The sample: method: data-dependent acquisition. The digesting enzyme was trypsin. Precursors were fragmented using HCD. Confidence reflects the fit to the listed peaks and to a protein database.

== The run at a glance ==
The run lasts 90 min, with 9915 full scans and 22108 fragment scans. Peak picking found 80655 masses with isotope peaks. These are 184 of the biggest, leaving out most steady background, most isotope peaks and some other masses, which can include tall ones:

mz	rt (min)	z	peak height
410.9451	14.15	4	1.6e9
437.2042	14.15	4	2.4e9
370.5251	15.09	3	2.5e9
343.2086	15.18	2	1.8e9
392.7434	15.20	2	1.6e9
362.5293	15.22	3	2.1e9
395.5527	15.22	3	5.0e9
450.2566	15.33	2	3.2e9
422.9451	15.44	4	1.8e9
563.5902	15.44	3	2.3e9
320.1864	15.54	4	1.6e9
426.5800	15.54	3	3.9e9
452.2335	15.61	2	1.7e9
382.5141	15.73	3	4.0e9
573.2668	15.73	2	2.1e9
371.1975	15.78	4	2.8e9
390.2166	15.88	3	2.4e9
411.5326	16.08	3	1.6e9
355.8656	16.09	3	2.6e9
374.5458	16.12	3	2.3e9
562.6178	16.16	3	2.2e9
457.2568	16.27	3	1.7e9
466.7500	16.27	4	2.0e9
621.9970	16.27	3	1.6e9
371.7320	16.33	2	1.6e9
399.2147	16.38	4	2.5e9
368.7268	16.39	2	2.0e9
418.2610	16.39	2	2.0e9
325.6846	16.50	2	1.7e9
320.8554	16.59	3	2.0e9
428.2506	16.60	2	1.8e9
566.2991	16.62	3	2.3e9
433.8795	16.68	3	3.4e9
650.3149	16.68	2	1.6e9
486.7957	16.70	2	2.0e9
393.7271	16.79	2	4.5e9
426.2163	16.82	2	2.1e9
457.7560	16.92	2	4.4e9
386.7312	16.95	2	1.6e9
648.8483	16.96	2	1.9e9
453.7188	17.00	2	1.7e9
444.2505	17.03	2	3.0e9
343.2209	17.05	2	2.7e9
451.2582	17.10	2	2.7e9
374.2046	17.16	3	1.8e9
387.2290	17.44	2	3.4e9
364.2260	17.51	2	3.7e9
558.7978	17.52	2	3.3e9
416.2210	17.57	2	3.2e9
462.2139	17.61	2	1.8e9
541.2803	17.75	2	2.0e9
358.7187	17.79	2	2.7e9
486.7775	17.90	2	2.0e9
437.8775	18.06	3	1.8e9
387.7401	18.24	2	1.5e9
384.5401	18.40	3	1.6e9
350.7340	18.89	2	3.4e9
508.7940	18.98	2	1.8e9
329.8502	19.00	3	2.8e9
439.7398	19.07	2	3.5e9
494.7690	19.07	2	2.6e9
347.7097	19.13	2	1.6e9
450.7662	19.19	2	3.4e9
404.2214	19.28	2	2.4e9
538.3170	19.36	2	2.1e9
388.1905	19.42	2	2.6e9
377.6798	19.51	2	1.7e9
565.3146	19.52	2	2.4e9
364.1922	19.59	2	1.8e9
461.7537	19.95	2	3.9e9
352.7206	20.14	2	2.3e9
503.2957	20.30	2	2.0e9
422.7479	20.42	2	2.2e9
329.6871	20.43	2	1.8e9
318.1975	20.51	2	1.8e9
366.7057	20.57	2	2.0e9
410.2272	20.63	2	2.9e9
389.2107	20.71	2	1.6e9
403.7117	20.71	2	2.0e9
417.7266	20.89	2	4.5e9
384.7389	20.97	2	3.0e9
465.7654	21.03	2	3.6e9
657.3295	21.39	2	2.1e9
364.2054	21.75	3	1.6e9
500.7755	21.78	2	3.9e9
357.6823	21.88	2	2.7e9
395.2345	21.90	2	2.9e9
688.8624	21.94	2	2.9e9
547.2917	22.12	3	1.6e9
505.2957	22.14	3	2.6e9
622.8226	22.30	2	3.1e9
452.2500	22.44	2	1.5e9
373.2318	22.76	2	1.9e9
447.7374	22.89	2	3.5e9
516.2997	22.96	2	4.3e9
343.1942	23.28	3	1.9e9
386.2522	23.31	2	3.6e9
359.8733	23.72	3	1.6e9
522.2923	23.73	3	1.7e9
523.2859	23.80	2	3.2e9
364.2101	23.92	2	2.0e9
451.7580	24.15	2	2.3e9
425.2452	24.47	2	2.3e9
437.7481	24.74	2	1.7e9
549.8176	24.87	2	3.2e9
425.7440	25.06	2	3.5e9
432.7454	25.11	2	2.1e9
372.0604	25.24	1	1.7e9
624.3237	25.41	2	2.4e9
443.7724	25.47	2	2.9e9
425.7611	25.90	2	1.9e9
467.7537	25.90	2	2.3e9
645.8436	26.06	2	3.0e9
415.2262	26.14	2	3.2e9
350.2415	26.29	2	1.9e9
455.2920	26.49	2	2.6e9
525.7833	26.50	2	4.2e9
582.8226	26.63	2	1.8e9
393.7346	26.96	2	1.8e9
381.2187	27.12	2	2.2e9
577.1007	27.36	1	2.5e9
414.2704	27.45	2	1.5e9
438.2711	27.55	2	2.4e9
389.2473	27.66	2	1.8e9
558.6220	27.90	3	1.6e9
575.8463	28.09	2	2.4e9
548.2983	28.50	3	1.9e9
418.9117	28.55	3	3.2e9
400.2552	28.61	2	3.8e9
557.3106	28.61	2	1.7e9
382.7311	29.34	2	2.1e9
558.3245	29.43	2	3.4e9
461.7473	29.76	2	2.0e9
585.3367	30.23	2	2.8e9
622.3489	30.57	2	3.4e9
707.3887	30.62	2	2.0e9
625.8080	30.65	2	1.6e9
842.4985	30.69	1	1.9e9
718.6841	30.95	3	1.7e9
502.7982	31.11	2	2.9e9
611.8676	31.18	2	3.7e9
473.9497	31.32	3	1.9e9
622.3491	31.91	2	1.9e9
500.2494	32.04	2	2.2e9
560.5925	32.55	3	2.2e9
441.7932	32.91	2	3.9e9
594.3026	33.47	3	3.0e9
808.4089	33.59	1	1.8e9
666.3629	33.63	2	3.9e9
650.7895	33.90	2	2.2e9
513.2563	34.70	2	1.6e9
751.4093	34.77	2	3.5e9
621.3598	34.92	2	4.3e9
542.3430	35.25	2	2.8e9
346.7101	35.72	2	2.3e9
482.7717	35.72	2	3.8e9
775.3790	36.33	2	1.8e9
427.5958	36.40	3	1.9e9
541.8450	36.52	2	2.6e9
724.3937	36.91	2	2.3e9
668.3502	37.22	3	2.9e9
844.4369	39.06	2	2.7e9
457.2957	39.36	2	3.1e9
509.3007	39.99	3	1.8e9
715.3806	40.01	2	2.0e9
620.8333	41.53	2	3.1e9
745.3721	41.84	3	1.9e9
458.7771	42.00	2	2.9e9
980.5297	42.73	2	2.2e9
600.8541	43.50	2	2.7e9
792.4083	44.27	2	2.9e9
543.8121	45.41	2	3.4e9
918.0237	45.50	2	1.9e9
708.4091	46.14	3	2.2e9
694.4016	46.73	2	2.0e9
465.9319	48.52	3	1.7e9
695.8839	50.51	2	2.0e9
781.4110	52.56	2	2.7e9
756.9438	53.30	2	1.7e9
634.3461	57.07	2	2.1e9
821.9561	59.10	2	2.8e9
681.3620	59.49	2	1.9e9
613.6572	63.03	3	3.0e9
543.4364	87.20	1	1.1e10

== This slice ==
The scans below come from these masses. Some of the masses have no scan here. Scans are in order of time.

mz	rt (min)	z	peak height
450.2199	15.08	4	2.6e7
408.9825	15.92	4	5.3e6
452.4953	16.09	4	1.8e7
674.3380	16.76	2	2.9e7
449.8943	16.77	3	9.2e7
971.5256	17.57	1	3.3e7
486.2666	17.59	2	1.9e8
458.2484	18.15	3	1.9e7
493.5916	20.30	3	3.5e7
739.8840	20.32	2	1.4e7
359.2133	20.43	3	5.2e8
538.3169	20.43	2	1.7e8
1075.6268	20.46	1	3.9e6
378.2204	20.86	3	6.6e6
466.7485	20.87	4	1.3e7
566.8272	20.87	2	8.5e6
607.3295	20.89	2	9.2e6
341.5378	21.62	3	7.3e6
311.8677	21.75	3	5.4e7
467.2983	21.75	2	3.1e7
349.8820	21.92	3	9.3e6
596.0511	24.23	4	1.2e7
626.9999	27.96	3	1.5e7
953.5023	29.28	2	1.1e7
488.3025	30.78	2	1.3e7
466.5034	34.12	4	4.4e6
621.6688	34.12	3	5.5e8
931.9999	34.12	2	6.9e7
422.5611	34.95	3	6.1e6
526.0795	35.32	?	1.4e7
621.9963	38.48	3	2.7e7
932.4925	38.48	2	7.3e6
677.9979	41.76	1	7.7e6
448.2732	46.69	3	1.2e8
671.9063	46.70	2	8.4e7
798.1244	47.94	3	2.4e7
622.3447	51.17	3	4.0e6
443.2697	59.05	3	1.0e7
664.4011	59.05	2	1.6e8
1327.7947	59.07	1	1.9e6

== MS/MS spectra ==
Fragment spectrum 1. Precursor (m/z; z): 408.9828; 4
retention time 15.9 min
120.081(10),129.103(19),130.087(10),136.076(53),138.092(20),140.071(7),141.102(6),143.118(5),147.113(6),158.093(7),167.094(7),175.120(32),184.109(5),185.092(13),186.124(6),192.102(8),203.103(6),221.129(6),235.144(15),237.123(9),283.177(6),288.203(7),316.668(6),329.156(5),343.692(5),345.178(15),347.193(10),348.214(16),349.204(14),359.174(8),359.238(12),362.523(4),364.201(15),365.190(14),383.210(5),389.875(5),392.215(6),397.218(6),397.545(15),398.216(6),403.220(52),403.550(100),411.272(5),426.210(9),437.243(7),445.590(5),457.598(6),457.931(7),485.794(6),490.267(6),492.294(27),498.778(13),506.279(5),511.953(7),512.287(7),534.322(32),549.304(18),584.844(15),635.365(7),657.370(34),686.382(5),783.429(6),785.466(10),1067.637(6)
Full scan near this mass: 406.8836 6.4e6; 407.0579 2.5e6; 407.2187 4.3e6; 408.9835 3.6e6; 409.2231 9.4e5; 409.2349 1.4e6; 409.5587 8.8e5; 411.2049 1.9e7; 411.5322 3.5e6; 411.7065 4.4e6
Ions assigned: 175.120 is y1+ | 288.203 is y2+ | 359.238 is y3+ | 657.370 is y6+ | 785.466 is y7+ | 485.794 is y8++ | 1067.637 is y9+ | 534.322 is y9++ | 584.844 is y10++ | 635.365 is y11++ | 457.598 is y12+++ | 511.953 is y13+++ | 158.093 is y1-NH3+ | 235.144 is a2+ | 411.272 is internal PK(+57.02)K | 136.076 is immonium Y | 457.931 is y12+++ isotope | 512.287 is y13+++ isotope
Candidates, best first:
#1 VYTTTPK(+57.02)KPNSALR (0.80)
#2 VYTTTPKK(+57.02)PNSALR (0.05)
The peaks do not settle the modification site.

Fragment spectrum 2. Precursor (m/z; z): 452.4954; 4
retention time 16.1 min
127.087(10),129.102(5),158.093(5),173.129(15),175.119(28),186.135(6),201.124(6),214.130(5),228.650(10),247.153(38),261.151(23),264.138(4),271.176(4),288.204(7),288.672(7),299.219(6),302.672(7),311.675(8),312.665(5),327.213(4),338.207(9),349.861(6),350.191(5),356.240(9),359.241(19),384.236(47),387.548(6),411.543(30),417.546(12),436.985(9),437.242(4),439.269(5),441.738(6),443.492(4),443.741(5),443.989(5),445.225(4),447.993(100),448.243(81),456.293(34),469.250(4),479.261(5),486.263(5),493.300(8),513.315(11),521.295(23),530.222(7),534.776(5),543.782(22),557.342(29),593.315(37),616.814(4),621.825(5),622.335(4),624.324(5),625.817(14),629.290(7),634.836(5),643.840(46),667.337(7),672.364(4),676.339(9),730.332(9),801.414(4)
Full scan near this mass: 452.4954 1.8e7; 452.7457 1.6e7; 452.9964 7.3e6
Ions assigned: 175.119 is y1+ | 288.204 is y2+ | 359.241 is y3+ | 456.293 is y4+ | 228.650 is y4++ | 557.342 is y5+ | 672.364 is y6+ | 801.414 is y7+ | 479.261 is y8++ | 543.782 is y9++ | 593.315 is y10++ | 643.840 is y11++ | 214.130 is b1+ | 327.213 is b2+ | 384.236 is b3+ | 521.295 is b4+ | 261.151 is b4++ | 311.675 is b5++ | 625.817 is b10++ | 417.546 is b10+++ | 676.339 is b11++ | 158.093 is y1-NH3+ | 271.176 is y2-NH3+ | 439.269 is y4-NH3+ | 534.776 is y9-H2O++ | 634.836 is y11-H2O++ | 302.672 is b5-H2O++ | 616.814 is b10-H2O++ | 667.337 is b11-H2O++ | 186.135 is a1+ | 299.219 is a2+ | 356.240 is a3+ | 493.300 is a4+ | 447.993 is p-H2O++++ | 448.243 is p-NH3++++ | 173.129 is internal TV-CO | 201.124 is internal TV | 530.222 is internal ERED
Candidates, best first:
#1 (+57.02)-RIGHTVEREDTPAIR (0.75)
#2 RIGH(+57.02)TVEREDTPAIR (0.10)
#3 something unlisted (0.15)
The peaks do not settle the modification site.

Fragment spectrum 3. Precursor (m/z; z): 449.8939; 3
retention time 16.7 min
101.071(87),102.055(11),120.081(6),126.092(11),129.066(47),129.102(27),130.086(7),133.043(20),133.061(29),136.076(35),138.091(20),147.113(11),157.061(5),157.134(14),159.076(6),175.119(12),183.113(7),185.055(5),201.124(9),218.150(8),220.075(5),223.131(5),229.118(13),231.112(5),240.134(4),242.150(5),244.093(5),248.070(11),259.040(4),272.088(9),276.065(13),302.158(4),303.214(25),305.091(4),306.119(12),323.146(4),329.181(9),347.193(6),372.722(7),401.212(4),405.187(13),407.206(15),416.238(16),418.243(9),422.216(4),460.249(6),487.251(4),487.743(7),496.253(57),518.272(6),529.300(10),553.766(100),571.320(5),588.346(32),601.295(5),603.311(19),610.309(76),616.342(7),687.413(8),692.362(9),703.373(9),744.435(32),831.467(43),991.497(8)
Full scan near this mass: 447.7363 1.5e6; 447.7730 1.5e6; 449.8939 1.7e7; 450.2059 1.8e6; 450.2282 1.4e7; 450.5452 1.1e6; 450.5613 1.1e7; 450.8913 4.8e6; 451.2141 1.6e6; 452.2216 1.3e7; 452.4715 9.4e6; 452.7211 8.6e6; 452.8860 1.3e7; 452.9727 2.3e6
Ions assigned: 147.113 is y1+ | 303.214 is y2+ | 418.243 is y3+ | 588.346 is y4+ | 687.413 is y5+ | 744.435 is y6+ | 372.722 is y6++ | 831.467 is y7+ | 416.238 is y7++ | 991.497 is y8+ | 496.253 is y8++ | 553.766 is y9++ | 610.309 is y10++ | 407.206 is y10+++ | 129.066 is b2+ | 242.150 is b3+ | 129.102 is y1-H2O+ | 130.086 is y1-NH3+ | 401.212 is y3-NH3+ | 571.320 is y4-NH3+ | 487.251 is y8-H2O++ | 487.743 is y8-NH3++ | 101.071 is a2+ | 201.124 is internal LD-CO | 220.075 is internal C(+57.02)S-CO | 229.118 is internal LD | 248.070 is internal C(+57.02)S | 276.065 is internal DC(+57.02) | 305.091 is internal C(+57.02)SG | 126.092 is immonium K(ac)-NH3 | 133.043 is immonium C(cam)
Candidates, best first:
#1 GALDC(+57.02)SGVK(+42.01)DRK (0.90)

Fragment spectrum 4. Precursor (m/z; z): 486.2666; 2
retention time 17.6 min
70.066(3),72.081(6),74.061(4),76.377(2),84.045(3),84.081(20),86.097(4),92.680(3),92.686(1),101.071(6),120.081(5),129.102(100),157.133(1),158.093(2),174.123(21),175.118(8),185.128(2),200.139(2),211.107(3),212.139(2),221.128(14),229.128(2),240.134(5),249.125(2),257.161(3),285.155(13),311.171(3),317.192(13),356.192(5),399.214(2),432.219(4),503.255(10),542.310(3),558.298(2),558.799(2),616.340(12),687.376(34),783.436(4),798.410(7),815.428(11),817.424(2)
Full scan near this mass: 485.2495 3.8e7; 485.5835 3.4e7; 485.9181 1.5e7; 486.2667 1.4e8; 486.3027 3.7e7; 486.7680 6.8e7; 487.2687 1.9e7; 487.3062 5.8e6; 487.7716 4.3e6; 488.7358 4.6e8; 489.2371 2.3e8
Ions assigned: 175.118 is y1+ | 317.192 is y3+ | 432.219 is y4+ | 503.255 is y5+ | 616.340 is y6+ | 687.376 is y7+ | 815.428 is y8+ | 285.155 is b2+ | 356.192 is b3+ | 158.093 is y1-NH3+ | 229.128 is y2-NH3+ | 798.410 is y8-NH3+ | 399.214 is y8-H2O++ | 129.102 is a1+ | 257.161 is a2+ | 157.133 is internal AL-CO | 185.128 is internal AL | 72.081 is immonium V | 84.045 is immonium Q-NH3 | 86.097 is immonium L/I | 101.071 is immonium Q
Candidates, best first:
#1 (+57.02)-VQALADAAR (0.90)

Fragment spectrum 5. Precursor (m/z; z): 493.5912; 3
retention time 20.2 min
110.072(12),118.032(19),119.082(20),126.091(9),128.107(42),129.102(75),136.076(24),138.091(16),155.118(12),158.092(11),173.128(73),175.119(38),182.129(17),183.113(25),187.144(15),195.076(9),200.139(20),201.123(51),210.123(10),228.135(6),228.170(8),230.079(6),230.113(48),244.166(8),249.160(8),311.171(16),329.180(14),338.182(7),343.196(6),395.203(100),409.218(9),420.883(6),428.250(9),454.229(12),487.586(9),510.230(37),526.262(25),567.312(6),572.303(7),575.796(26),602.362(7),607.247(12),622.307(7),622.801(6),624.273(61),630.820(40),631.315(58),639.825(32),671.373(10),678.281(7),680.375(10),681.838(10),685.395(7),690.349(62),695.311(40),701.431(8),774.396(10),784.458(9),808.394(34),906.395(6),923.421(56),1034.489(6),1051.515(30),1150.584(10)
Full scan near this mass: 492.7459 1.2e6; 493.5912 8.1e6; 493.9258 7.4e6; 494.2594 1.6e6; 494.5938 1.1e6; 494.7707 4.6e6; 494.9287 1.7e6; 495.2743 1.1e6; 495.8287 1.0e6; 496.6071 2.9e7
Ions assigned: 175.119 is y1+ | 338.182 is y2+ | 395.203 is y3+ | 510.230 is y4+ | 624.273 is y5+ | 695.311 is y6+ | 808.394 is y7+ | 923.421 is y8+ | 1051.515 is y9+ | 526.262 is y9++ | 1150.584 is y10+ | 575.796 is y10++ | 639.825 is y11++ | 690.349 is y12++ | 201.123 is b2+ | 329.180 is b3+ | 428.250 is b4+ | 671.373 is b6+ | 784.458 is b7+ | 158.092 is y1-NH3+ | 607.247 is y5-NH3+ | 678.281 is y6-NH3+ | 906.395 is y8-NH3+ | 1034.489 is y9-NH3+ | 630.820 is y11-H2O++ | 631.315 is y11-NH3++ | 681.838 is y12-NH3++ | 183.113 is b2-H2O+ | 311.171 is b3-H2O+ | 173.128 is a2+ | 487.586 is p-H2O+++ | 200.139 is internal QV-CO | 228.135 is internal QV | 228.170 is internal VK | 230.079 is internal ND | 230.113 is internal TQ | 343.196 is internal VKD | 136.076 is immonium Y
Candidates, best first:
#1 VTQVKDLANDGYR (0.99)

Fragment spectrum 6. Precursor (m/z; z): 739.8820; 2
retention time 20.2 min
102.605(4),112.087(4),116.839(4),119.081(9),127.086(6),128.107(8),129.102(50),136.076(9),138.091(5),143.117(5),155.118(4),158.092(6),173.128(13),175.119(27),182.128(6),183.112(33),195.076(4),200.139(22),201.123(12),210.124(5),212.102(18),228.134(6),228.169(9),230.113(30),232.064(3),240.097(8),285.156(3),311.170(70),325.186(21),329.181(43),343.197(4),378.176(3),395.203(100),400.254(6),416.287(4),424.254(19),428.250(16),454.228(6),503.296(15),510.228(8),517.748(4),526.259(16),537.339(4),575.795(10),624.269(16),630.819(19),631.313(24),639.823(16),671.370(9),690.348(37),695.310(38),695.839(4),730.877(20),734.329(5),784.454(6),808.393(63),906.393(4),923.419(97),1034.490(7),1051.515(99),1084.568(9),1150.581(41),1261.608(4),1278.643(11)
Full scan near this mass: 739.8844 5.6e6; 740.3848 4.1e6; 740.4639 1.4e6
The same neutral mass as scan 5, at another charge and at about the same time. Recurring here: scan 5's y7+, y8+, y9+, y9++, y10+, y10++, y11++ and y12++.
Ions assigned: 175.119 is y1+ | 395.203 is y3+ | 510.228 is y4+ | 624.269 is y5+ | 695.310 is y6+ | 808.393 is y7+ | 923.419 is y8+ | 1051.515 is y9+ | 526.259 is y9++ | 1150.581 is y10+ | 575.795 is y10++ | 1278.643 is y11+ | 639.823 is y11++ | 690.348 is y12++ | 201.123 is b2+ | 329.181 is b3+ | 428.250 is b4+ | 671.370 is b6+ | 784.454 is b7+ | 1084.568 is b10+ | 158.092 is y1-NH3+ | 378.176 is y3-NH3+ | 906.393 is y8-NH3+ | 1034.490 is y9-NH3+ | 517.748 is y9-NH3++ | 1261.608 is y11-NH3+ | 630.819 is y11-H2O++ | 631.313 is y11-NH3++ | 183.112 is b2-H2O+ | 311.170 is b3-H2O+ | 173.128 is a2+ | 400.254 is a4+ | 730.877 is p-H2O++ | 200.139 is internal QV-CO | 212.102 is internal TQ-H2O | 228.134 is internal QV | 228.169 is internal VK | 230.113 is internal TQ | 343.197 is internal VKD | 112.087 is immonium R-NH3 | 136.076 is immonium Y
Candidates, best first:
#1 VTQVKDLANDGYR (0.99)

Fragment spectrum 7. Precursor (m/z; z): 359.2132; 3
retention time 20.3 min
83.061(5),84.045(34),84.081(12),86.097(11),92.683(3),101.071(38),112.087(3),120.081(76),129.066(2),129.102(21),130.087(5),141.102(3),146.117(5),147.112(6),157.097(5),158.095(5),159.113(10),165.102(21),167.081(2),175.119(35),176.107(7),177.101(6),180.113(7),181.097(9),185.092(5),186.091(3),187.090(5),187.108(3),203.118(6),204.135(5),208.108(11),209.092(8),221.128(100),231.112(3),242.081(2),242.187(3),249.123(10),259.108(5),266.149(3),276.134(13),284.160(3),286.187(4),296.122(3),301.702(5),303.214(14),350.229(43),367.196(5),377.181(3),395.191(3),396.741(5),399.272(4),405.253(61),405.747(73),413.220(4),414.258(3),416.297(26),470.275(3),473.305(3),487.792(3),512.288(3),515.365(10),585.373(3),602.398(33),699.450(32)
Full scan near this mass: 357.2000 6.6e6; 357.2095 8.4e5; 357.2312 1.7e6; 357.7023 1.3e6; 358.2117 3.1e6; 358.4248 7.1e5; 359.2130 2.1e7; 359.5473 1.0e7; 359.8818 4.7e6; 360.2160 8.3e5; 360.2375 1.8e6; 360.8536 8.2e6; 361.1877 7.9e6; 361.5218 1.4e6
Ions assigned: 175.119 is y1+ | 303.214 is y2+ | 416.297 is y3+ | 515.365 is y4+ | 602.398 is y5+ | 301.702 is y5++ | 699.450 is y6+ | 350.229 is y6++ | 414.258 is y7++ | 487.792 is y8++ | 249.123 is b2+ | 377.181 is b3+ | 158.095 is y1-NH3+ | 286.187 is y2-NH3+ | 399.272 is y3-NH3+ | 585.373 is y5-NH3+ | 405.253 is y7-H2O++ | 405.747 is y7-NH3++ | 231.112 is b2-H2O+ | 221.128 is a2+ | 157.097 is internal PS-CO | 159.113 is internal SV-CO | 167.081 is internal PS-H2O | 185.092 is internal PS | 187.108 is internal SV | 242.187 is internal LK | 266.149 is internal PSV-H2O | 276.134 is internal FQ | 284.160 is internal PSV | 84.045 is immonium Q-NH3 | 84.081 is immonium K-NH3 | 86.097 is immonium L/I | 101.071 is immonium Q | 112.087 is immonium R-NH3 | 120.081 is immonium F
Candidates, best first:
#1 TFQPSVLKR (0.99)

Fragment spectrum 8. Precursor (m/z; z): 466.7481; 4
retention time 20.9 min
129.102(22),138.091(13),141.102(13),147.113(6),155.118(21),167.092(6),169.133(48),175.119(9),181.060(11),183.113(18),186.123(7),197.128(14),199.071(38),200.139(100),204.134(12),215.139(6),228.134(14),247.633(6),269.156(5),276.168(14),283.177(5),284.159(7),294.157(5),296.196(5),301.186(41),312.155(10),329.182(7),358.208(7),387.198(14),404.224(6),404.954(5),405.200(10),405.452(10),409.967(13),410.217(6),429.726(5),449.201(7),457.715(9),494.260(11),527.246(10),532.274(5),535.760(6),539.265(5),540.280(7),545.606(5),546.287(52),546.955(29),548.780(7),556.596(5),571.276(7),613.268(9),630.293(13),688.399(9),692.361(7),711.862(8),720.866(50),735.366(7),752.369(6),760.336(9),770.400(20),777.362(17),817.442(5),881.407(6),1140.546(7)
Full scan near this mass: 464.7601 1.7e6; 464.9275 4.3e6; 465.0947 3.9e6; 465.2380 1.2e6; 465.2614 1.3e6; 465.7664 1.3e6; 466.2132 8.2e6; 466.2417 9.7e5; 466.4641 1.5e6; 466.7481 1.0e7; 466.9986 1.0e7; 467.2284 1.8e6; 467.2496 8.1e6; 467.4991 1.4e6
Ions assigned: 147.113 is y1+ | 204.134 is y2+ | 301.186 is y3+ | 548.780 is y9++ | 692.361 is y12++ | 720.866 is y13++ | 770.400 is y14++ | 546.287 is y15+++ | 409.967 is y15++++ | 228.134 is b2+ | 129.102 is y1-H2O+ | 186.123 is y2-H2O+ | 283.177 is y3-H2O+ | 284.159 is y3-NH3+ | 711.862 is y13-H2O++ | 200.139 is a2+ | 410.217 is y15++++ isotope
Candidates, best first:
#1 NIPVGSTVH(+57.02)NVEMKPGK (0.25)
#2 NIPVGSTVHNVEM(+57.02)KPGK (0.20)
#3 NIPVGSTVHNVEMK(+57.02)PGK (0.15)
#4 NIPVGSTVHNVE(+57.02)MKPGK (0.10)
#5 something unlisted (0.30)
The peaks do not settle the modification site.

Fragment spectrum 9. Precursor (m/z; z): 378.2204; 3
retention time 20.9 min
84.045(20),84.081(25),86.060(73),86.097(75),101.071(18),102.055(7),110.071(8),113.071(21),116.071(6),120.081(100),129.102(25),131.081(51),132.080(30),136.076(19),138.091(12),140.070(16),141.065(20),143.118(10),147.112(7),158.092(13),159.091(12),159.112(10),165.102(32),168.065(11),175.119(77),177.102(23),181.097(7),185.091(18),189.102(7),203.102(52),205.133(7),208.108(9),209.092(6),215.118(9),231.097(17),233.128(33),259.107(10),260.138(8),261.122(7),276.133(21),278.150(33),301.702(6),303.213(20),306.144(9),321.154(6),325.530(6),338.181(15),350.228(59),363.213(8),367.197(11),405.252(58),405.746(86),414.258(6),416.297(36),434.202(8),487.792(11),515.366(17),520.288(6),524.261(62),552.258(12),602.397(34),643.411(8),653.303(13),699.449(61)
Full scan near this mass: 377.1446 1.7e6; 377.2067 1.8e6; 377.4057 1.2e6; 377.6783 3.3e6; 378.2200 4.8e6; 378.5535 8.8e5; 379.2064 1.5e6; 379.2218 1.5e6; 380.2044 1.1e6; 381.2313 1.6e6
Relative to scan 7, this peptide measures about 57.02 Da heavier. Recurring here: that scan's y3+, y4+, y5+, y5++, y6+, y6++, y7++ and y8++. Shifted by that mass: that scan's b2+ to 306.144, b3+ to 434.202.
Ions assigned: 175.119 is y1+ | 303.213 is y2+ | 416.297 is y3+ | 515.366 is y4+ | 602.397 is y5+ | 301.702 is y5++ | 699.449 is y6+ | 350.228 is y6++ | 414.258 is y7++ | 487.792 is y8++ | 325.530 is y8+++ | 306.144 is b2+ | 434.202 is b3+ | 158.092 is y1-NH3+ | 405.252 is y7-H2O++ | 405.746 is y7-NH3++ | 131.081 is a1+ | 278.150 is a2+ | 185.091 is internal PS | 276.133 is internal FQ | 84.045 is immonium Q-NH3 | 84.081 is immonium K-NH3 | 86.097 is immonium L/I | 101.071 is immonium Q | 120.081 is immonium F
Candidates, best first:
#1 (+57.02)-TFQPSVLKR (0.85)
#2 something unlisted (0.15)

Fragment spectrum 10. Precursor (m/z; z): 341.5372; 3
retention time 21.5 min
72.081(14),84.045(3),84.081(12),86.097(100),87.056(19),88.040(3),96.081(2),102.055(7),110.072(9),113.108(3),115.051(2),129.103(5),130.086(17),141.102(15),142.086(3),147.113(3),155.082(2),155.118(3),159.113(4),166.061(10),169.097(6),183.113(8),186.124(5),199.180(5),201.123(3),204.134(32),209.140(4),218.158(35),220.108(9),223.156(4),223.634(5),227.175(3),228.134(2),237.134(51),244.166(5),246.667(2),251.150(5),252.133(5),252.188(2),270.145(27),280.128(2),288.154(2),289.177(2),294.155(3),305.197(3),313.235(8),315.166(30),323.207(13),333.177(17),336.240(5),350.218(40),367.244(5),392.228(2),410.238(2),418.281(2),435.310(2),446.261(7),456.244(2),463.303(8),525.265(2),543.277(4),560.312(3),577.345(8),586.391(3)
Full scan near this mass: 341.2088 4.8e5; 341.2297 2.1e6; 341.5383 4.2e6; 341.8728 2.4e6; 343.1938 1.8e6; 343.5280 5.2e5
Ions assigned: 147.113 is y1+ | 333.177 is y2+ | 446.261 is y3+ | 223.634 is y3++ | 237.134 is b2+ | 350.218 is b3+ | 463.303 is b4+ | 577.345 is b5+ | 289.177 is b5++ | 129.103 is y1-H2O+ | 130.086 is y1-NH3+ | 315.166 is y2-H2O+ | 543.277 is y4-NH3+ | 209.140 is a2+ | 435.310 is a4+ | 199.180 is internal II-CO | 223.156 is internal HI-CO | 227.175 is internal II | 228.134 is internal IN | 251.150 is internal HI | 72.081 is immonium V | 84.081 is immonium K-NH3 | 86.097 is immonium L/I | 87.056 is immonium N | 110.072 is immonium H
Candidates, best first:
#1 VHIINLE(+57.02)K (0.65)
#2 VHIINLEK(+57.02) (0.10)
#3 something unlisted (0.25)
The peaks do not settle the modification site.

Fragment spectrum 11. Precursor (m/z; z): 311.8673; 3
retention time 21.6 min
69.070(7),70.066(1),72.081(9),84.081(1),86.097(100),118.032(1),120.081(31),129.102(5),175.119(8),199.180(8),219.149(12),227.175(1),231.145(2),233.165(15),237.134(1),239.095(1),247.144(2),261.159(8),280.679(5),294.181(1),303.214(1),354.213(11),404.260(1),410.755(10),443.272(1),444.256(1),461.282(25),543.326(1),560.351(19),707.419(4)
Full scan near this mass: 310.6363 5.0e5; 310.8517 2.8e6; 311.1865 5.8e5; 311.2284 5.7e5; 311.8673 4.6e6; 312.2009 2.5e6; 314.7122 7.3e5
Ions assigned: 175.119 is y1+ | 303.214 is y2+ | 404.260 is y3+ | 461.282 is y4+ | 231.145 is y4++ | 560.351 is y5+ | 280.679 is y5++ | 707.419 is y6+ | 354.213 is y6++ | 410.755 is y7++ | 227.175 is b2+ | 443.272 is y4-H2O+ | 444.256 is y4-NH3+ | 543.326 is y5-NH3+ | 199.180 is a2+ | 219.149 is internal FV-CO | 233.165 is internal LF-CO | 247.144 is internal FV | 261.159 is internal LF | 72.081 is immonium V | 84.081 is immonium K-NH3 | 86.097 is immonium L/I | 120.081 is immonium F
Candidates, best first:
#1 ILFVGTKR (0.99)

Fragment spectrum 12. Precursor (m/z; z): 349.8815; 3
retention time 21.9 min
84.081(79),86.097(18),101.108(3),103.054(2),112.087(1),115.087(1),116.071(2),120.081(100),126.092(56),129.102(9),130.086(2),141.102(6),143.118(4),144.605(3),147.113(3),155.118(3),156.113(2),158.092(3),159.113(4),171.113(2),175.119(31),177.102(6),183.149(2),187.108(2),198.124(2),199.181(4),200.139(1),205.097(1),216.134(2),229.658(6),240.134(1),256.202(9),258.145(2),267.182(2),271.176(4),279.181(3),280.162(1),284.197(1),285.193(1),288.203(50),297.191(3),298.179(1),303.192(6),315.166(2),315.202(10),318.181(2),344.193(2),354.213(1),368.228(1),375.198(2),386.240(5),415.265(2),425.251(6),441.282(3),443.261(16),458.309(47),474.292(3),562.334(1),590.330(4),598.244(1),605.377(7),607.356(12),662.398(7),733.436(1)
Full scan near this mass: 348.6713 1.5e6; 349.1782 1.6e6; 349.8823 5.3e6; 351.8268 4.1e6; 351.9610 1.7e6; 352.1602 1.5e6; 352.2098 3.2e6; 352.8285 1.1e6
Ions assigned: 175.119 is y1+ | 288.203 is y2+ | 144.605 is y2++ | 458.309 is y3+ | 229.658 is y3++ | 605.377 is y4+ | 303.192 is y4++ | 662.398 is y5+ | 733.436 is y6+ | 216.134 is b2+ | 315.202 is b3+ | 386.240 is b4+ | 443.261 is b5+ | 590.330 is b6+ | 158.092 is y1-NH3+ | 271.176 is y2-NH3+ | 441.282 is y3-NH3+ | 198.124 is b2-H2O+ | 297.191 is b3-H2O+ | 298.179 is b3-NH3+ | 368.228 is b4-H2O+ | 425.251 is b5-H2O+ | 101.108 is a1+ | 415.265 is a5+ | 562.334 is a6+ | 159.113 is internal SV-CO | 171.113 is internal VA | 177.102 is internal GF-CO | 187.108 is internal SV | 205.097 is internal GF | 240.134 is internal SVA-H2O | 256.202 is internal K(+42.01)I-CO | 258.145 is internal SVA | 284.197 is internal K(+42.01)I | 315.166 is internal SVAG | 318.181 is internal FK(+42.01) | 84.081 is immonium K-NH3 | 86.097 is immonium L/I | 112.087 is immonium R-NH3 | 120.081 is immonium F | 126.092 is immonium K(ac)-NH3 | 143.118 is immonium K(ac)
Candidates, best first:
#1 KSVAGFK(+42.01)IR (0.90)

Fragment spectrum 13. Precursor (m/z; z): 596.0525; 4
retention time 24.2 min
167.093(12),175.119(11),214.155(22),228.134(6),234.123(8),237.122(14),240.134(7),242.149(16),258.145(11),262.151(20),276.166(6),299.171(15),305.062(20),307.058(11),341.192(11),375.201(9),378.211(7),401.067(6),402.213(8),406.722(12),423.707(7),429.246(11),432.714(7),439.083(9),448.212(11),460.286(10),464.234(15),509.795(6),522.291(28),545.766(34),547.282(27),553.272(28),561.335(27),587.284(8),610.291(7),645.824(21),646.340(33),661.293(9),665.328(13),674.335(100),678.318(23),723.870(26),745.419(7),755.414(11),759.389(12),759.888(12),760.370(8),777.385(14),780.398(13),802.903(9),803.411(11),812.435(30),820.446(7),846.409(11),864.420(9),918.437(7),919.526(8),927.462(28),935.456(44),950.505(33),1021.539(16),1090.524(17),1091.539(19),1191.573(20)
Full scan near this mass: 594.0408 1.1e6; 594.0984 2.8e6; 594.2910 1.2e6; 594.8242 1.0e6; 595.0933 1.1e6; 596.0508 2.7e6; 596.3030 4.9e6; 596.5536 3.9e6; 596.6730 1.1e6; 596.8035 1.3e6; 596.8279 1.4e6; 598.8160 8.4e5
Ions assigned: 175.119 is y1+ | 276.166 is y2+ | 460.286 is y4+ | 561.335 is y5+ | 755.414 is y6+ | 378.211 is y6++ | 812.435 is y7+ | 406.722 is y7++ | 927.462 is y8+ | 464.234 is y8++ | 1090.524 is y9+ | 545.766 is y9++ | 1191.573 is y10+ | 645.824 is y11++ | 674.335 is y12++ | 723.870 is y13++ | 759.389 is y14++ | 802.903 is y15++ | 678.318 is b6+ | 777.385 is b7+ | 864.420 is b8+ | 432.714 is b8++ | 935.456 is b9+ | 1091.539 is b11+ | 646.340 is b13++ | 587.284 is y10-H2O++ | 665.328 is y12-H2O++ | 661.293 is b6-NH3+ | 846.409 is b8-H2O+ | 423.707 is b8-H2O++ | 918.437 is b9-NH3+ | 228.134 is internal AVG | 240.134 is internal VSA-H2O | 258.145 is internal VSA | 759.888 is y14++ isotope | 803.411 is y15++ isotope
Candidates, best first:
#1 KYSQGNVSAVGVTYDGH(+57.02)TALTR (0.90)

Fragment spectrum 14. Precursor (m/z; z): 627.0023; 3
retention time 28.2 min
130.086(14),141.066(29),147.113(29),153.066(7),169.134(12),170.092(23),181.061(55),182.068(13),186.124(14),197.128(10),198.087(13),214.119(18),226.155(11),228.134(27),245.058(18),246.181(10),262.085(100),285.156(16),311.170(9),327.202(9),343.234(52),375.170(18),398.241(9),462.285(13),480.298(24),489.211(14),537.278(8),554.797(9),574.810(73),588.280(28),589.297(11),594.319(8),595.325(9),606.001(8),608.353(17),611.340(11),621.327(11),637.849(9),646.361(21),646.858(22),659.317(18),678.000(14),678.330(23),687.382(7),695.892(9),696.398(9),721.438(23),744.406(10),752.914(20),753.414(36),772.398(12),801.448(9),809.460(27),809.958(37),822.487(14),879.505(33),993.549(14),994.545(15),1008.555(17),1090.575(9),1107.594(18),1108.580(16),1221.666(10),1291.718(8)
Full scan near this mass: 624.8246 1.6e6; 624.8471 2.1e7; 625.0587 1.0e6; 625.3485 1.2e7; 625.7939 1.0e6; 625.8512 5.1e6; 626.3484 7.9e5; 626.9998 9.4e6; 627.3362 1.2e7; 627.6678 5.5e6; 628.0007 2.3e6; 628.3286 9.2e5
Ions assigned: 147.113 is y1+ | 246.181 is y2+ | 343.234 is y3+ | 480.298 is y4+ | 608.353 is y5+ | 721.438 is y6+ | 822.487 is y7+ | 879.505 is y8+ | 993.549 is y9+ | 1107.594 is y10+ | 1291.718 is y12+ | 646.361 is y12++ | 695.892 is y13++ | 752.914 is y14++ | 809.460 is y15++ | 262.085 is b2+ | 375.170 is b3+ | 489.211 is b4+ | 588.280 is b5+ | 659.317 is b6+ | 772.398 is b7+ | 130.086 is y1-NH3+ | 462.285 is y4-H2O+ | 1090.575 is y10-NH3+ | 637.849 is y12-NH3++ | 687.382 is y13-NH3++ | 744.406 is y14-NH3++ | 198.087 is b2-CH4SO+ | 245.058 is b2-NH3+ | 311.170 is b3-CH4SO+ | 621.327 is p-NH3+++ | 169.134 is internal PV-CO | 186.124 is internal NV-CO | 197.128 is internal PV | 214.119 is internal NV | 228.134 is internal IN | 285.156 is internal NVA | 327.202 is internal INV | 398.241 is internal INVA | 646.858 is y12++ isotope | 696.398 is y13++ isotope | 809.958 is y15++ isotope | 994.545 is y9+ isotope
Candidates, best first:
#1 NM(+15.99)INVALNNGTLQHPVK (0.99)

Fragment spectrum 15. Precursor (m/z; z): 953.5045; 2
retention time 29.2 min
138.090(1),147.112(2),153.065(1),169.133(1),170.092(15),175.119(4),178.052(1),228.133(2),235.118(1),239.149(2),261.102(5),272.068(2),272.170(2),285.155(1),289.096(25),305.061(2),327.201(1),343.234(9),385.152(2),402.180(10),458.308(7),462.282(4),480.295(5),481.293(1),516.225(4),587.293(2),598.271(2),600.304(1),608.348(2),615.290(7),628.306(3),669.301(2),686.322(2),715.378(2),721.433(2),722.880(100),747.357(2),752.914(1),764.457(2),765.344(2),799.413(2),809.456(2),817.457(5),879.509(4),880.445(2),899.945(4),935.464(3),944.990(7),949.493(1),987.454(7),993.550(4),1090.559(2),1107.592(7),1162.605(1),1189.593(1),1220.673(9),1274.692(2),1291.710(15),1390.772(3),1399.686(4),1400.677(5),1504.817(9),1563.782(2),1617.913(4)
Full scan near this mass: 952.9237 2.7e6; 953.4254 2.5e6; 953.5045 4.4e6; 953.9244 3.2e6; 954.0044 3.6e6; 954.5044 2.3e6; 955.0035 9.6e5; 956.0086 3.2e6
Against scan 14, the neutral mass is about 27.01 Da heavier. The peaks in common include that scan's y5+, y6+, y8+, y9+, y10+, y12+, y14++ and y15++. Moved by the same mass: scan 14's b2+ to 289.096, b3+ to 402.180, b4+ to 516.225, b5+ to 615.290, b6+ to 686.322.
Ions assigned: 147.112 is y1+ | 343.234 is y3+ | 480.295 is y4+ | 608.348 is y5+ | 721.433 is y6+ | 879.509 is y8+ | 993.550 is y9+ | 1107.592 is y10+ | 1220.673 is y11+ | 1291.710 is y12+ | 1390.772 is y13+ | 1504.817 is y14+ | 752.914 is y14++ | 1617.913 is y15+ | 809.456 is y15++ | 289.096 is b2+ | 402.180 is b3+ | 516.225 is b4+ | 615.290 is b5+ | 686.322 is b6+ | 799.413 is b7+ | 1563.782 is b14+ | 880.445 is b16++ | 462.282 is y4-H2O+ | 1090.559 is y10-NH3+ | 1274.692 is y12-NH3+ | 272.068 is b2-NH3+ | 385.152 is b3-NH3+ | 598.271 is b5-NH3+ | 669.301 is b6-NH3+ | 261.102 is a2+ | 587.293 is a5+ | 944.990 is p-NH3++ | 228.133 is internal IN | 235.118 is internal HP | 285.155 is internal NVA | 327.201 is internal INV
Candidates, best first:
#1 (+43.01)-NMINVALNNGTLQHPVK (0.60)
#2 something unlisted (0.40)

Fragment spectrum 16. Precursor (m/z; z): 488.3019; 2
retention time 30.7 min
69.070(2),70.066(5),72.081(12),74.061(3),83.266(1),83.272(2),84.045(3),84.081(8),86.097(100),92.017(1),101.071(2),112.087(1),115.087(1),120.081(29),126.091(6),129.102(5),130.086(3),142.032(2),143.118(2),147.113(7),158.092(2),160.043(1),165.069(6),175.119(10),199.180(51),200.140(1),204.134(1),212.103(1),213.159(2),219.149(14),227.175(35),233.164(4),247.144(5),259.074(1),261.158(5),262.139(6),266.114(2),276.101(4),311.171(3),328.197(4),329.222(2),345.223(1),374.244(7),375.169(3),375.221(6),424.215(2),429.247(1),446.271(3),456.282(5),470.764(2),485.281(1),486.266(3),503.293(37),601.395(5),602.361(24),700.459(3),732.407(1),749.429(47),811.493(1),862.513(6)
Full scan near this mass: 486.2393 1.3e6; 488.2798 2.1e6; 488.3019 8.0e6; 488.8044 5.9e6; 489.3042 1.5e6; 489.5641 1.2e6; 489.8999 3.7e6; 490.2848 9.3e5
Relative to scan 11, this peptide measures about 42.01 Da heavier. Shared peaks include that scan's b2+ and y1+. Shifted by that mass: scan 11's y2+ to 345.223, y3+ to 446.271, y4+ to 503.293, y5+ to 602.361, y6+ to 749.429.
Ions assigned: 175.119 is y1+ | 345.223 is y2+ | 446.271 is y3+ | 503.293 is y4+ | 602.361 is y5+ | 749.429 is y6+ | 375.221 is y6++ | 862.513 is y7+ | 227.175 is b2+ | 374.244 is b3+ | 158.092 is y1-NH3+ | 328.197 is y2-NH3+ | 429.247 is y3-NH3+ | 485.281 is y4-H2O+ | 486.266 is y4-NH3+ | 732.407 is y6-NH3+ | 199.180 is a2+ | 219.149 is internal FV-CO | 233.164 is internal LF-CO | 247.144 is internal FV | 261.158 is internal LF | 72.081 is immonium V | 74.061 is immonium T | 86.097 is immonium L/I | 112.087 is immonium R-NH3 | 120.081 is immonium F | 126.091 is immonium K(ac)-NH3 | 143.118 is immonium K(ac)
Candidates, best first:
#1 ILFVGTK(+42.01)R (0.90)

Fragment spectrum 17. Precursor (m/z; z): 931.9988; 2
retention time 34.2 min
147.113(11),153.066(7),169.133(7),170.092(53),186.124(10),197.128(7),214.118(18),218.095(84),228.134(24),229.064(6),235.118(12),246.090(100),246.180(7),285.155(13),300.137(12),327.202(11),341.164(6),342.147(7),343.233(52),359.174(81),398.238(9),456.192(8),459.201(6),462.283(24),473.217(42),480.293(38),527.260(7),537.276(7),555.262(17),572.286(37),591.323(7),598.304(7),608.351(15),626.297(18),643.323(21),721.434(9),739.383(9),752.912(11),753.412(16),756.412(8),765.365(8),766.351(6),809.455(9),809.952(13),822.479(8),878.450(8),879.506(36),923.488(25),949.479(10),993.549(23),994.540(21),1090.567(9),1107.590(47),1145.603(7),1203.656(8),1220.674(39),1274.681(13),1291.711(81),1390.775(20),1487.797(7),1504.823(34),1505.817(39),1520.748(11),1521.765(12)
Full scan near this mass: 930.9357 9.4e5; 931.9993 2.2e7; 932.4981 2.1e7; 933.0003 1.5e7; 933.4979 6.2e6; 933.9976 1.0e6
Relative to scan 14, the neutral mass is about 16.00 Da lighter. Shared peaks include scan 14's y6+, y7+, y8+, y9+, y10+, y12+, y14++ and y15++. Moved by the same mass: that scan's b2+ to 246.090, b3+ to 359.174, b4+ to 473.217, b5+ to 572.286, b6+ to 643.323.
Ions assigned: 147.113 is y1+ | 246.180 is y2+ | 343.233 is y3+ | 480.293 is y4+ | 608.351 is y5+ | 721.434 is y6+ | 822.479 is y7+ | 879.506 is y8+ | 993.549 is y9+ | 1107.590 is y10+ | 1220.674 is y11+ | 1291.711 is y12+ | 1390.775 is y13+ | 1504.823 is y14+ | 752.912 is y14++ | 809.455 is y15++ | 246.090 is b2+ | 359.174 is b3+ | 473.217 is b4+ | 572.286 is b5+ | 643.323 is b6+ | 756.412 is b7+ | 462.283 is y4-H2O+ | 591.323 is y5-NH3+ | 1090.567 is y10-NH3+ | 1203.656 is y11-NH3+ | 1274.681 is y12-NH3+ | 1487.797 is y14-NH3+ | 229.064 is b2-NH3+ | 341.164 is b3-H2O+ | 342.147 is b3-NH3+ | 456.192 is b4-NH3+ | 555.262 is b5-NH3+ | 626.297 is b6-NH3+ | 739.383 is b7-NH3+ | 218.095 is a2+ | 923.488 is p-NH3++ | 169.133 is internal PV-CO | 186.124 is internal NV-CO | 197.128 is internal PV | 214.118 is internal NV | 228.134 is internal IN | 235.118 is internal HP | 285.155 is internal NVA | 327.202 is internal INV | 398.238 is internal INVA | 753.412 is y14++ isotope | 809.952 is y15++ isotope | 1505.817 is y14+ isotope
Candidates, best first:
#1 NMINVALNNGTLQHPVK (0.99)

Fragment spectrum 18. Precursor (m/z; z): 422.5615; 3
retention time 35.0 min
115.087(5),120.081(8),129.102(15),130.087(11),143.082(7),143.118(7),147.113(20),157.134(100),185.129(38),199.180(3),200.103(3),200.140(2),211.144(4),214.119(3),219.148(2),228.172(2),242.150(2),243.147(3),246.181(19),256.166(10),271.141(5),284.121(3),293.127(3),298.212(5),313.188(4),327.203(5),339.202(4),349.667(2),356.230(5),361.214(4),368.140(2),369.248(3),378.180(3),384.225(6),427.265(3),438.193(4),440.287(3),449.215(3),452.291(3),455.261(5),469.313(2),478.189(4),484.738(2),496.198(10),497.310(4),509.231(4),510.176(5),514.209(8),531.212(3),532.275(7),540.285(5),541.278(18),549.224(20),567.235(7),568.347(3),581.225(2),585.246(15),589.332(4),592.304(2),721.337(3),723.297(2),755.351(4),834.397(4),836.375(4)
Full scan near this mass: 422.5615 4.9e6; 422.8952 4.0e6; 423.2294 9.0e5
Ions assigned: 147.113 is y1+ | 246.181 is y2+ | 514.209 is y4+ | 585.246 is y5+ | 293.127 is y5++ | 349.667 is y6++ | 755.351 is y7+ | 378.180 is y7++ | 449.215 is y9++ | 484.738 is y10++ | 541.278 is y11++ | 185.129 is b2+ | 298.212 is b3+ | 369.248 is b4+ | 440.287 is b5+ | 568.347 is b7+ | 129.102 is y1-H2O+ | 130.087 is y1-NH3+ | 228.172 is y2-H2O+ | 496.198 is y4-H2O+ | 567.235 is y5-H2O+ | 284.121 is y5-H2O++ | 532.275 is y11-H2O++ | 157.134 is a2+ | 115.087 is internal AA-CO | 143.082 is internal AA | 200.103 is internal AAG | 214.119 is internal AAA | 242.150 is internal AGI | 256.166 is internal LAA | 271.141 is internal AAAG | 313.188 is internal AAGI | 327.203 is internal LAAA
Candidates, best first:
#1 AILAAAGIAEDVK and an aluminium ion in place of three protons (+23.958 Da), position not fixed by the fragments (0.90)

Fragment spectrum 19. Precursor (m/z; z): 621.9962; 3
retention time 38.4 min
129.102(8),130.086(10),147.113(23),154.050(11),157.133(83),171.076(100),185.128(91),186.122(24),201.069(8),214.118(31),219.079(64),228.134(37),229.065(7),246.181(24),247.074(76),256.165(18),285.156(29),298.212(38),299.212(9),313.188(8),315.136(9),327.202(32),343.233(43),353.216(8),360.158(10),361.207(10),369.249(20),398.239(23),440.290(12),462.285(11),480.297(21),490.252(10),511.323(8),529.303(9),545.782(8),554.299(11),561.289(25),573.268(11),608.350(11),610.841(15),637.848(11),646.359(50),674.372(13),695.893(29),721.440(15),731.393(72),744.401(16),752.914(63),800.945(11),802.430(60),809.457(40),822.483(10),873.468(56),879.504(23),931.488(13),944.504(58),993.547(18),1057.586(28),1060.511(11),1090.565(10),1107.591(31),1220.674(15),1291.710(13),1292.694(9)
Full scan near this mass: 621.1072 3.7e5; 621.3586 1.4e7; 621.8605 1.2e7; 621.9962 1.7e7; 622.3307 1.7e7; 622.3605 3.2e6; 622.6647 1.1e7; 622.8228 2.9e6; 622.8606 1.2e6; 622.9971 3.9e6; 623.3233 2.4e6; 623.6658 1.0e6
Against scan 17, the neutral mass is about 0.98 Da heavier. Recurring here: scan 17's y7+, y8+, y9+, y10+, y11+, y12+, y14++ and y15++. Moved by the same mass: that scan's b2+ to 247.074, b3+ to 360.158, b5+ to 573.268.
Ions assigned: 147.113 is y1+ | 246.181 is y2+ | 343.233 is y3+ | 480.297 is y4+ | 608.350 is y5+ | 721.440 is y6+ | 822.483 is y7+ | 879.504 is y8+ | 993.547 is y9+ | 1107.591 is y10+ | 554.299 is y10++ | 1220.674 is y11+ | 610.841 is y11++ | 1291.710 is y12+ | 646.359 is y12++ | 695.893 is y13++ | 752.914 is y14++ | 809.457 is y15++ | 247.074 is b2+ | 360.158 is b3+ | 573.268 is b5+ | 129.102 is y1-H2O+ | 130.086 is y1-NH3+ | 462.285 is y4-H2O+ | 1090.565 is y10-NH3+ | 545.782 is y10-NH3++ | 637.848 is y12-NH3++ | 744.401 is y14-NH3++ | 800.945 is y15-NH3++ | 229.065 is b2-H2O+ | 219.079 is a2+ | 157.133 is internal AL-CO | 185.128 is internal AL | 186.122 is internal NV-CO | 214.118 is internal NV | 228.134 is internal IN | 285.156 is internal NVA | 327.202 is internal INV | 398.239 is internal INVA
Candidates, best first:
#1 N(+0.98)MINVALNNGTLQHPVK (0.95)

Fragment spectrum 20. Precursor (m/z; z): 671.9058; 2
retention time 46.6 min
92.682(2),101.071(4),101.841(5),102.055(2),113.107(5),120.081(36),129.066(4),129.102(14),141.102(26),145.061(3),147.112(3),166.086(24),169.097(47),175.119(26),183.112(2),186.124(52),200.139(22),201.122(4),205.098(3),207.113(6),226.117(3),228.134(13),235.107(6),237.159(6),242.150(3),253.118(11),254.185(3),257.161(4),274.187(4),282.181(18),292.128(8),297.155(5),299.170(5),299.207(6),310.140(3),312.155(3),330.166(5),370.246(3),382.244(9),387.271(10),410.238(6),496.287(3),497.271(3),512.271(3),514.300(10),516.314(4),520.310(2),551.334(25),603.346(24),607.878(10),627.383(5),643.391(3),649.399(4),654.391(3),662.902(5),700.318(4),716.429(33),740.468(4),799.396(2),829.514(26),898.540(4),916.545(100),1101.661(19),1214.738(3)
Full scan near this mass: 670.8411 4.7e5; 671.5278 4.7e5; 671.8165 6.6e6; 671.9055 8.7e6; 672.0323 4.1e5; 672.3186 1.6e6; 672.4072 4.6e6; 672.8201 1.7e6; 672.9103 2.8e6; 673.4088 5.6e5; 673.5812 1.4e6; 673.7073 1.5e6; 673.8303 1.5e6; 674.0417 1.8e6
Ions assigned: 175.119 is y1+ | 274.187 is y2+ | 387.271 is y3+ | 516.314 is y4+ | 603.346 is y5+ | 716.429 is y6+ | 829.514 is y7+ | 916.545 is y8+ | 1101.661 is y9+ | 551.334 is y9++ | 1214.738 is y10+ | 607.878 is y10++ | 643.391 is y11++ | 129.066 is b2+ | 242.150 is b3+ | 514.300 is b5+ | 627.383 is b6+ | 740.468 is b7+ | 257.161 is y2-NH3+ | 370.246 is y3-NH3+ | 898.540 is y8-H2O+ | 410.238 is b4-NH3+ | 496.287 is b5-H2O+ | 497.271 is b5-NH3+ | 101.071 is a2+ | 662.902 is p-H2O++ | 183.112 is internal SI-H2O | 201.122 is internal SI | 299.207 is internal LK(+57.02) | 312.155 is internal LSE-H2O | 330.166 is internal LSE | 102.055 is immonium E
Candidates, best first:
#1 GALK(+57.02)SILSELVR (0.90)

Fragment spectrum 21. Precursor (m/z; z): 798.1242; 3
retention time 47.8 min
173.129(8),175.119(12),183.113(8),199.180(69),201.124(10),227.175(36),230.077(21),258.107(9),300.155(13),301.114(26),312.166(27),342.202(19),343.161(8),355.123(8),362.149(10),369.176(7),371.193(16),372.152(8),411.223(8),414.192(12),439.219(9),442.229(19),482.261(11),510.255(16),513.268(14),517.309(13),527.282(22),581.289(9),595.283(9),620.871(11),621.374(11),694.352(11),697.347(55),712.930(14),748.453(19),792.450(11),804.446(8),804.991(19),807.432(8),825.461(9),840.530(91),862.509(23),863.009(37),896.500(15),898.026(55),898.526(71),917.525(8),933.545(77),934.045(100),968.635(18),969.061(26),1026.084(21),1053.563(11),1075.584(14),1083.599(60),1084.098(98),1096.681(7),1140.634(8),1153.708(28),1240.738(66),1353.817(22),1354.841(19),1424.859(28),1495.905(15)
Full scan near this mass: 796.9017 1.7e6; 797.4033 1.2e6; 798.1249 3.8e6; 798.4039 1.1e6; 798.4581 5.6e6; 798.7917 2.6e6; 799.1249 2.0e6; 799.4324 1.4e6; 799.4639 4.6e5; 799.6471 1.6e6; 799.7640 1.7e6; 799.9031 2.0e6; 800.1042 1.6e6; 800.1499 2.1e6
Ions assigned: 175.119 is y1+ | 517.309 is y4+ | 840.530 is y7+ | 968.635 is y8+ | 1096.681 is y9+ | 1153.708 is y10+ | 1240.738 is y11+ | 620.871 is y11++ | 1353.817 is y12+ | 1424.859 is y13+ | 712.930 is y13++ | 1495.905 is y14+ | 748.453 is y14++ | 804.991 is y15++ | 862.509 is y16++ | 898.026 is y17++ | 933.545 is y18++ | 969.061 is y19++ | 1026.084 is y20++ | 1083.599 is y21++ | 227.175 is b2+ | 342.202 is b3+ | 527.282 is b5+ | 439.219 is b4-NH3+ | 510.255 is b5-NH3+ | 581.289 is b6-NH3+ | 199.180 is a2+ | 792.450 is p-NH3+++ | 173.129 is internal IS-CO | 183.113 is internal IS-H2O | 201.124 is internal IS | 230.077 is internal DN | 258.107 is internal AAD | 300.155 is internal ADL | 301.114 is internal DNA | 343.161 is internal LDN | 371.193 is internal AADL | 372.152 is internal DNAA | 621.374 is y11++ isotope | 863.009 is y16++ isotope | 898.526 is y17++ isotope | 934.045 is y18++ isotope | 1084.098 is y21++ isotope
Candidates, best first:
#1 LLDNAAADLAAISGQKPLITK(+42.01)AR (0.70)
#2 something unlisted (0.30)

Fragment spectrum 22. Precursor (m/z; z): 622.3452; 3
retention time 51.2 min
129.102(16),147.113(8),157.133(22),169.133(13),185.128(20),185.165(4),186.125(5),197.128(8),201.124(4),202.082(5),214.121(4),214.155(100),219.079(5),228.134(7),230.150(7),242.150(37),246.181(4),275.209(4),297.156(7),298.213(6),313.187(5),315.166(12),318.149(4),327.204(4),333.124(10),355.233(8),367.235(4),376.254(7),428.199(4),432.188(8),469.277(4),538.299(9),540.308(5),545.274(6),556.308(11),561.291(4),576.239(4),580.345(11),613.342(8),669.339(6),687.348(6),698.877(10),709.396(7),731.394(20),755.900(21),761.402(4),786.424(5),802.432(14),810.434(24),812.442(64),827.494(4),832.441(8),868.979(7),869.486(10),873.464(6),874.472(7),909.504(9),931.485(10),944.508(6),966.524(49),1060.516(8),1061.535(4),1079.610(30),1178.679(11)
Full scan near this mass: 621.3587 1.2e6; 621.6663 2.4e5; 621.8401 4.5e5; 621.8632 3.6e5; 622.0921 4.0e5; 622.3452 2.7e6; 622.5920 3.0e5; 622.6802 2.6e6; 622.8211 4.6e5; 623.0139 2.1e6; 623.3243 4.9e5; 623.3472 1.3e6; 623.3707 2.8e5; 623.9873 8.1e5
Ions assigned: 147.113 is y1+ | 275.209 is y2+ | 376.254 is y3+ | 580.345 is y5+ | 810.434 is y7+ | 909.504 is y8+ | 966.524 is y9+ | 1079.610 is y10+ | 540.308 is y10++ | 1178.679 is y11+ | 698.877 is y13++ | 755.900 is y14++ | 812.442 is y15++ | 868.979 is y16++ | 242.150 is b2+ | 355.233 is b3+ | 469.277 is b4+ | 556.308 is b5+ | 687.348 is b6+ | 786.424 is b7+ | 129.102 is y1-H2O+ | 538.299 is b5-H2O+ | 669.339 is b6-H2O+ | 214.155 is a2+ | 201.124 is internal VT | 202.082 is internal NS | 219.079 is internal SM | 228.134 is internal LN | 230.150 is internal TK | 297.156 is internal LNS-H2O | 315.166 is internal LNS | 318.149 is internal SMV | 333.124 is internal NSM | 432.188 is internal NSMV | 869.486 is y16++ isotope
Candidates, best first:
#1 (+57.02)-ALLNSMVIGVTEGFTKK (0.85)
#2 something unlisted (0.15)

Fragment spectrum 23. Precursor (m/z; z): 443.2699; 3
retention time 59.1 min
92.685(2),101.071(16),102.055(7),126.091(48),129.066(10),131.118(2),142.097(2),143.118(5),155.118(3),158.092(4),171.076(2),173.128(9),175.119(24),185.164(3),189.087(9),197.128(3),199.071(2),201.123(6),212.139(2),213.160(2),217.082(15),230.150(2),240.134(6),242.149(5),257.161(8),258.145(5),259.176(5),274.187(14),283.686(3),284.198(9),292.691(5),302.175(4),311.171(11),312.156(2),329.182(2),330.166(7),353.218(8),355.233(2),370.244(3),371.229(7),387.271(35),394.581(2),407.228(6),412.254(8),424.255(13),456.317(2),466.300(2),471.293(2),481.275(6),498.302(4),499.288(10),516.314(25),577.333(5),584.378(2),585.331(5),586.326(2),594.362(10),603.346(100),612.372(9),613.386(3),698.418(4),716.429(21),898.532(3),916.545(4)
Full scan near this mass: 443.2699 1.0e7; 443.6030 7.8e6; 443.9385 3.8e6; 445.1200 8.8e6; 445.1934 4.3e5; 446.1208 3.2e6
Against scan 20, the neutral mass is about 15.01 Da lighter. The peaks in common include scan 20's b3+, y1+, y2+, y3+, y4+, y5+, y6+ and y8+. Moved by the same mass: that scan's b5+ to 499.288, b6+ to 612.372.
Ions assigned: 175.119 is y1+ | 274.187 is y2+ | 387.271 is y3+ | 516.314 is y4+ | 603.346 is y5+ | 302.175 is y5++ | 716.429 is y6+ | 916.545 is y8+ | 129.066 is b2+ | 242.149 is b3+ | 412.254 is b4+ | 499.288 is b5+ | 612.372 is b6+ | 158.092 is y1-NH3+ | 257.161 is y2-NH3+ | 370.244 is y3-NH3+ | 498.302 is y4-H2O+ | 585.331 is y5-H2O+ | 698.418 is y6-H2O+ | 898.532 is y8-H2O+ | 481.275 is b5-H2O+ | 594.362 is b6-H2O+ | 101.071 is a2+ | 471.293 is a5+ | 584.378 is a6+ | 173.128 is internal SI-CO | 185.164 is internal LV-CO | 189.087 is internal SE-CO | 199.071 is internal SE-H2O | 201.123 is internal SI | 213.160 is internal LV | 217.082 is internal SE | 230.150 is internal K(+42.01)S-CO | 240.134 is internal K(+42.01)S-H2O | 258.145 is internal K(+42.01)S | 284.198 is internal LK(+42.01) | 312.156 is internal LSE-H2O | 330.166 is internal LSE | 353.218 is internal LK(+42.01)S-H2O | 355.233 is internal ALK(+42.01) | 371.229 is internal LK(+42.01)S | 102.055 is immonium E | 126.091 is immonium K(ac)-NH3 | 143.118 is immonium K(ac)
Candidates, best first:
#1 GALK(+42.01)SILSELVR (0.90)

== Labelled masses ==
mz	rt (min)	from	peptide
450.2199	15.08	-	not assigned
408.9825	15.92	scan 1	VYTTTPK(+57.02)KPNSALR (site uncertain)
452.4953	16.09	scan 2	(+57.02)-RIGHTVEREDTPAIR (site uncertain)
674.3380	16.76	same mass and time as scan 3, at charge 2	GALDC(+57.02)SGVK(+42.01)DRK
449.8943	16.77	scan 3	GALDC(+57.02)SGVK(+42.01)DRK
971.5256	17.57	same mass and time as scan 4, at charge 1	(+57.02)-VQALADAAR
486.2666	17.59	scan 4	(+57.02)-VQALADAAR
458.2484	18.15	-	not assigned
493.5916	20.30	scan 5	VTQVKDLANDGYR
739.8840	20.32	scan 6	VTQVKDLANDGYR
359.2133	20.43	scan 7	TFQPSVLKR
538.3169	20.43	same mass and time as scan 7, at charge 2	TFQPSVLKR
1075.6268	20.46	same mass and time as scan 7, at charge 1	TFQPSVLKR
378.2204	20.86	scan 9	(+57.02)-TFQPSVLKR
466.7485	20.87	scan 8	NIPVGSTVH(+57.02)NVEMKPGK (only a guess)
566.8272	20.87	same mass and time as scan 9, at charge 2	(+57.02)-TFQPSVLKR
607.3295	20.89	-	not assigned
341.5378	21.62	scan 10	VHIINLE(+57.02)K (uncertain)
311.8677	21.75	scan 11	ILFVGTKR
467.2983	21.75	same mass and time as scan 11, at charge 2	ILFVGTKR
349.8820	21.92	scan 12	KSVAGFK(+42.01)IR
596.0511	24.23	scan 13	KYSQGNVSAVGVTYDGH(+57.02)TALTR
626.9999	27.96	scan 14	NM(+15.99)INVALNNGTLQHPVK
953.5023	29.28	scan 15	(+43.01)-NMINVALNNGTLQHPVK (uncertain)
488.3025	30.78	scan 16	ILFVGTK(+42.01)R
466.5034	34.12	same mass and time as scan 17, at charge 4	NMINVALNNGTLQHPVK
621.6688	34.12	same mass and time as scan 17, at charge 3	NMINVALNNGTLQHPVK
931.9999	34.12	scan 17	NMINVALNNGTLQHPVK
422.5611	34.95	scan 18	AILAAAGIAEDVK plus an aluminium ion in place of three protons (+23.958 Da), site not determined
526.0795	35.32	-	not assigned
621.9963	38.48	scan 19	N(+0.98)MINVALNNGTLQHPVK
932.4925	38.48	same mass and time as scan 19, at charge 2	N(+0.98)MINVALNNGTLQHPVK
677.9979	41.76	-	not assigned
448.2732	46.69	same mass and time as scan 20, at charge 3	GALK(+57.02)SILSELVR
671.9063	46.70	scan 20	GALK(+57.02)SILSELVR
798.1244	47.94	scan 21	LLDNAAADLAAISGQKPLITK(+42.01)AR (uncertain)
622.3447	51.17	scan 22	(+57.02)-ALLNSMVIGVTEGFTKK
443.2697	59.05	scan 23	GALK(+42.01)SILSELVR
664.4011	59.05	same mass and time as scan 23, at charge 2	GALK(+42.01)SILSELVR
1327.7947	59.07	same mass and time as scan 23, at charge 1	GALK(+42.01)SILSELVR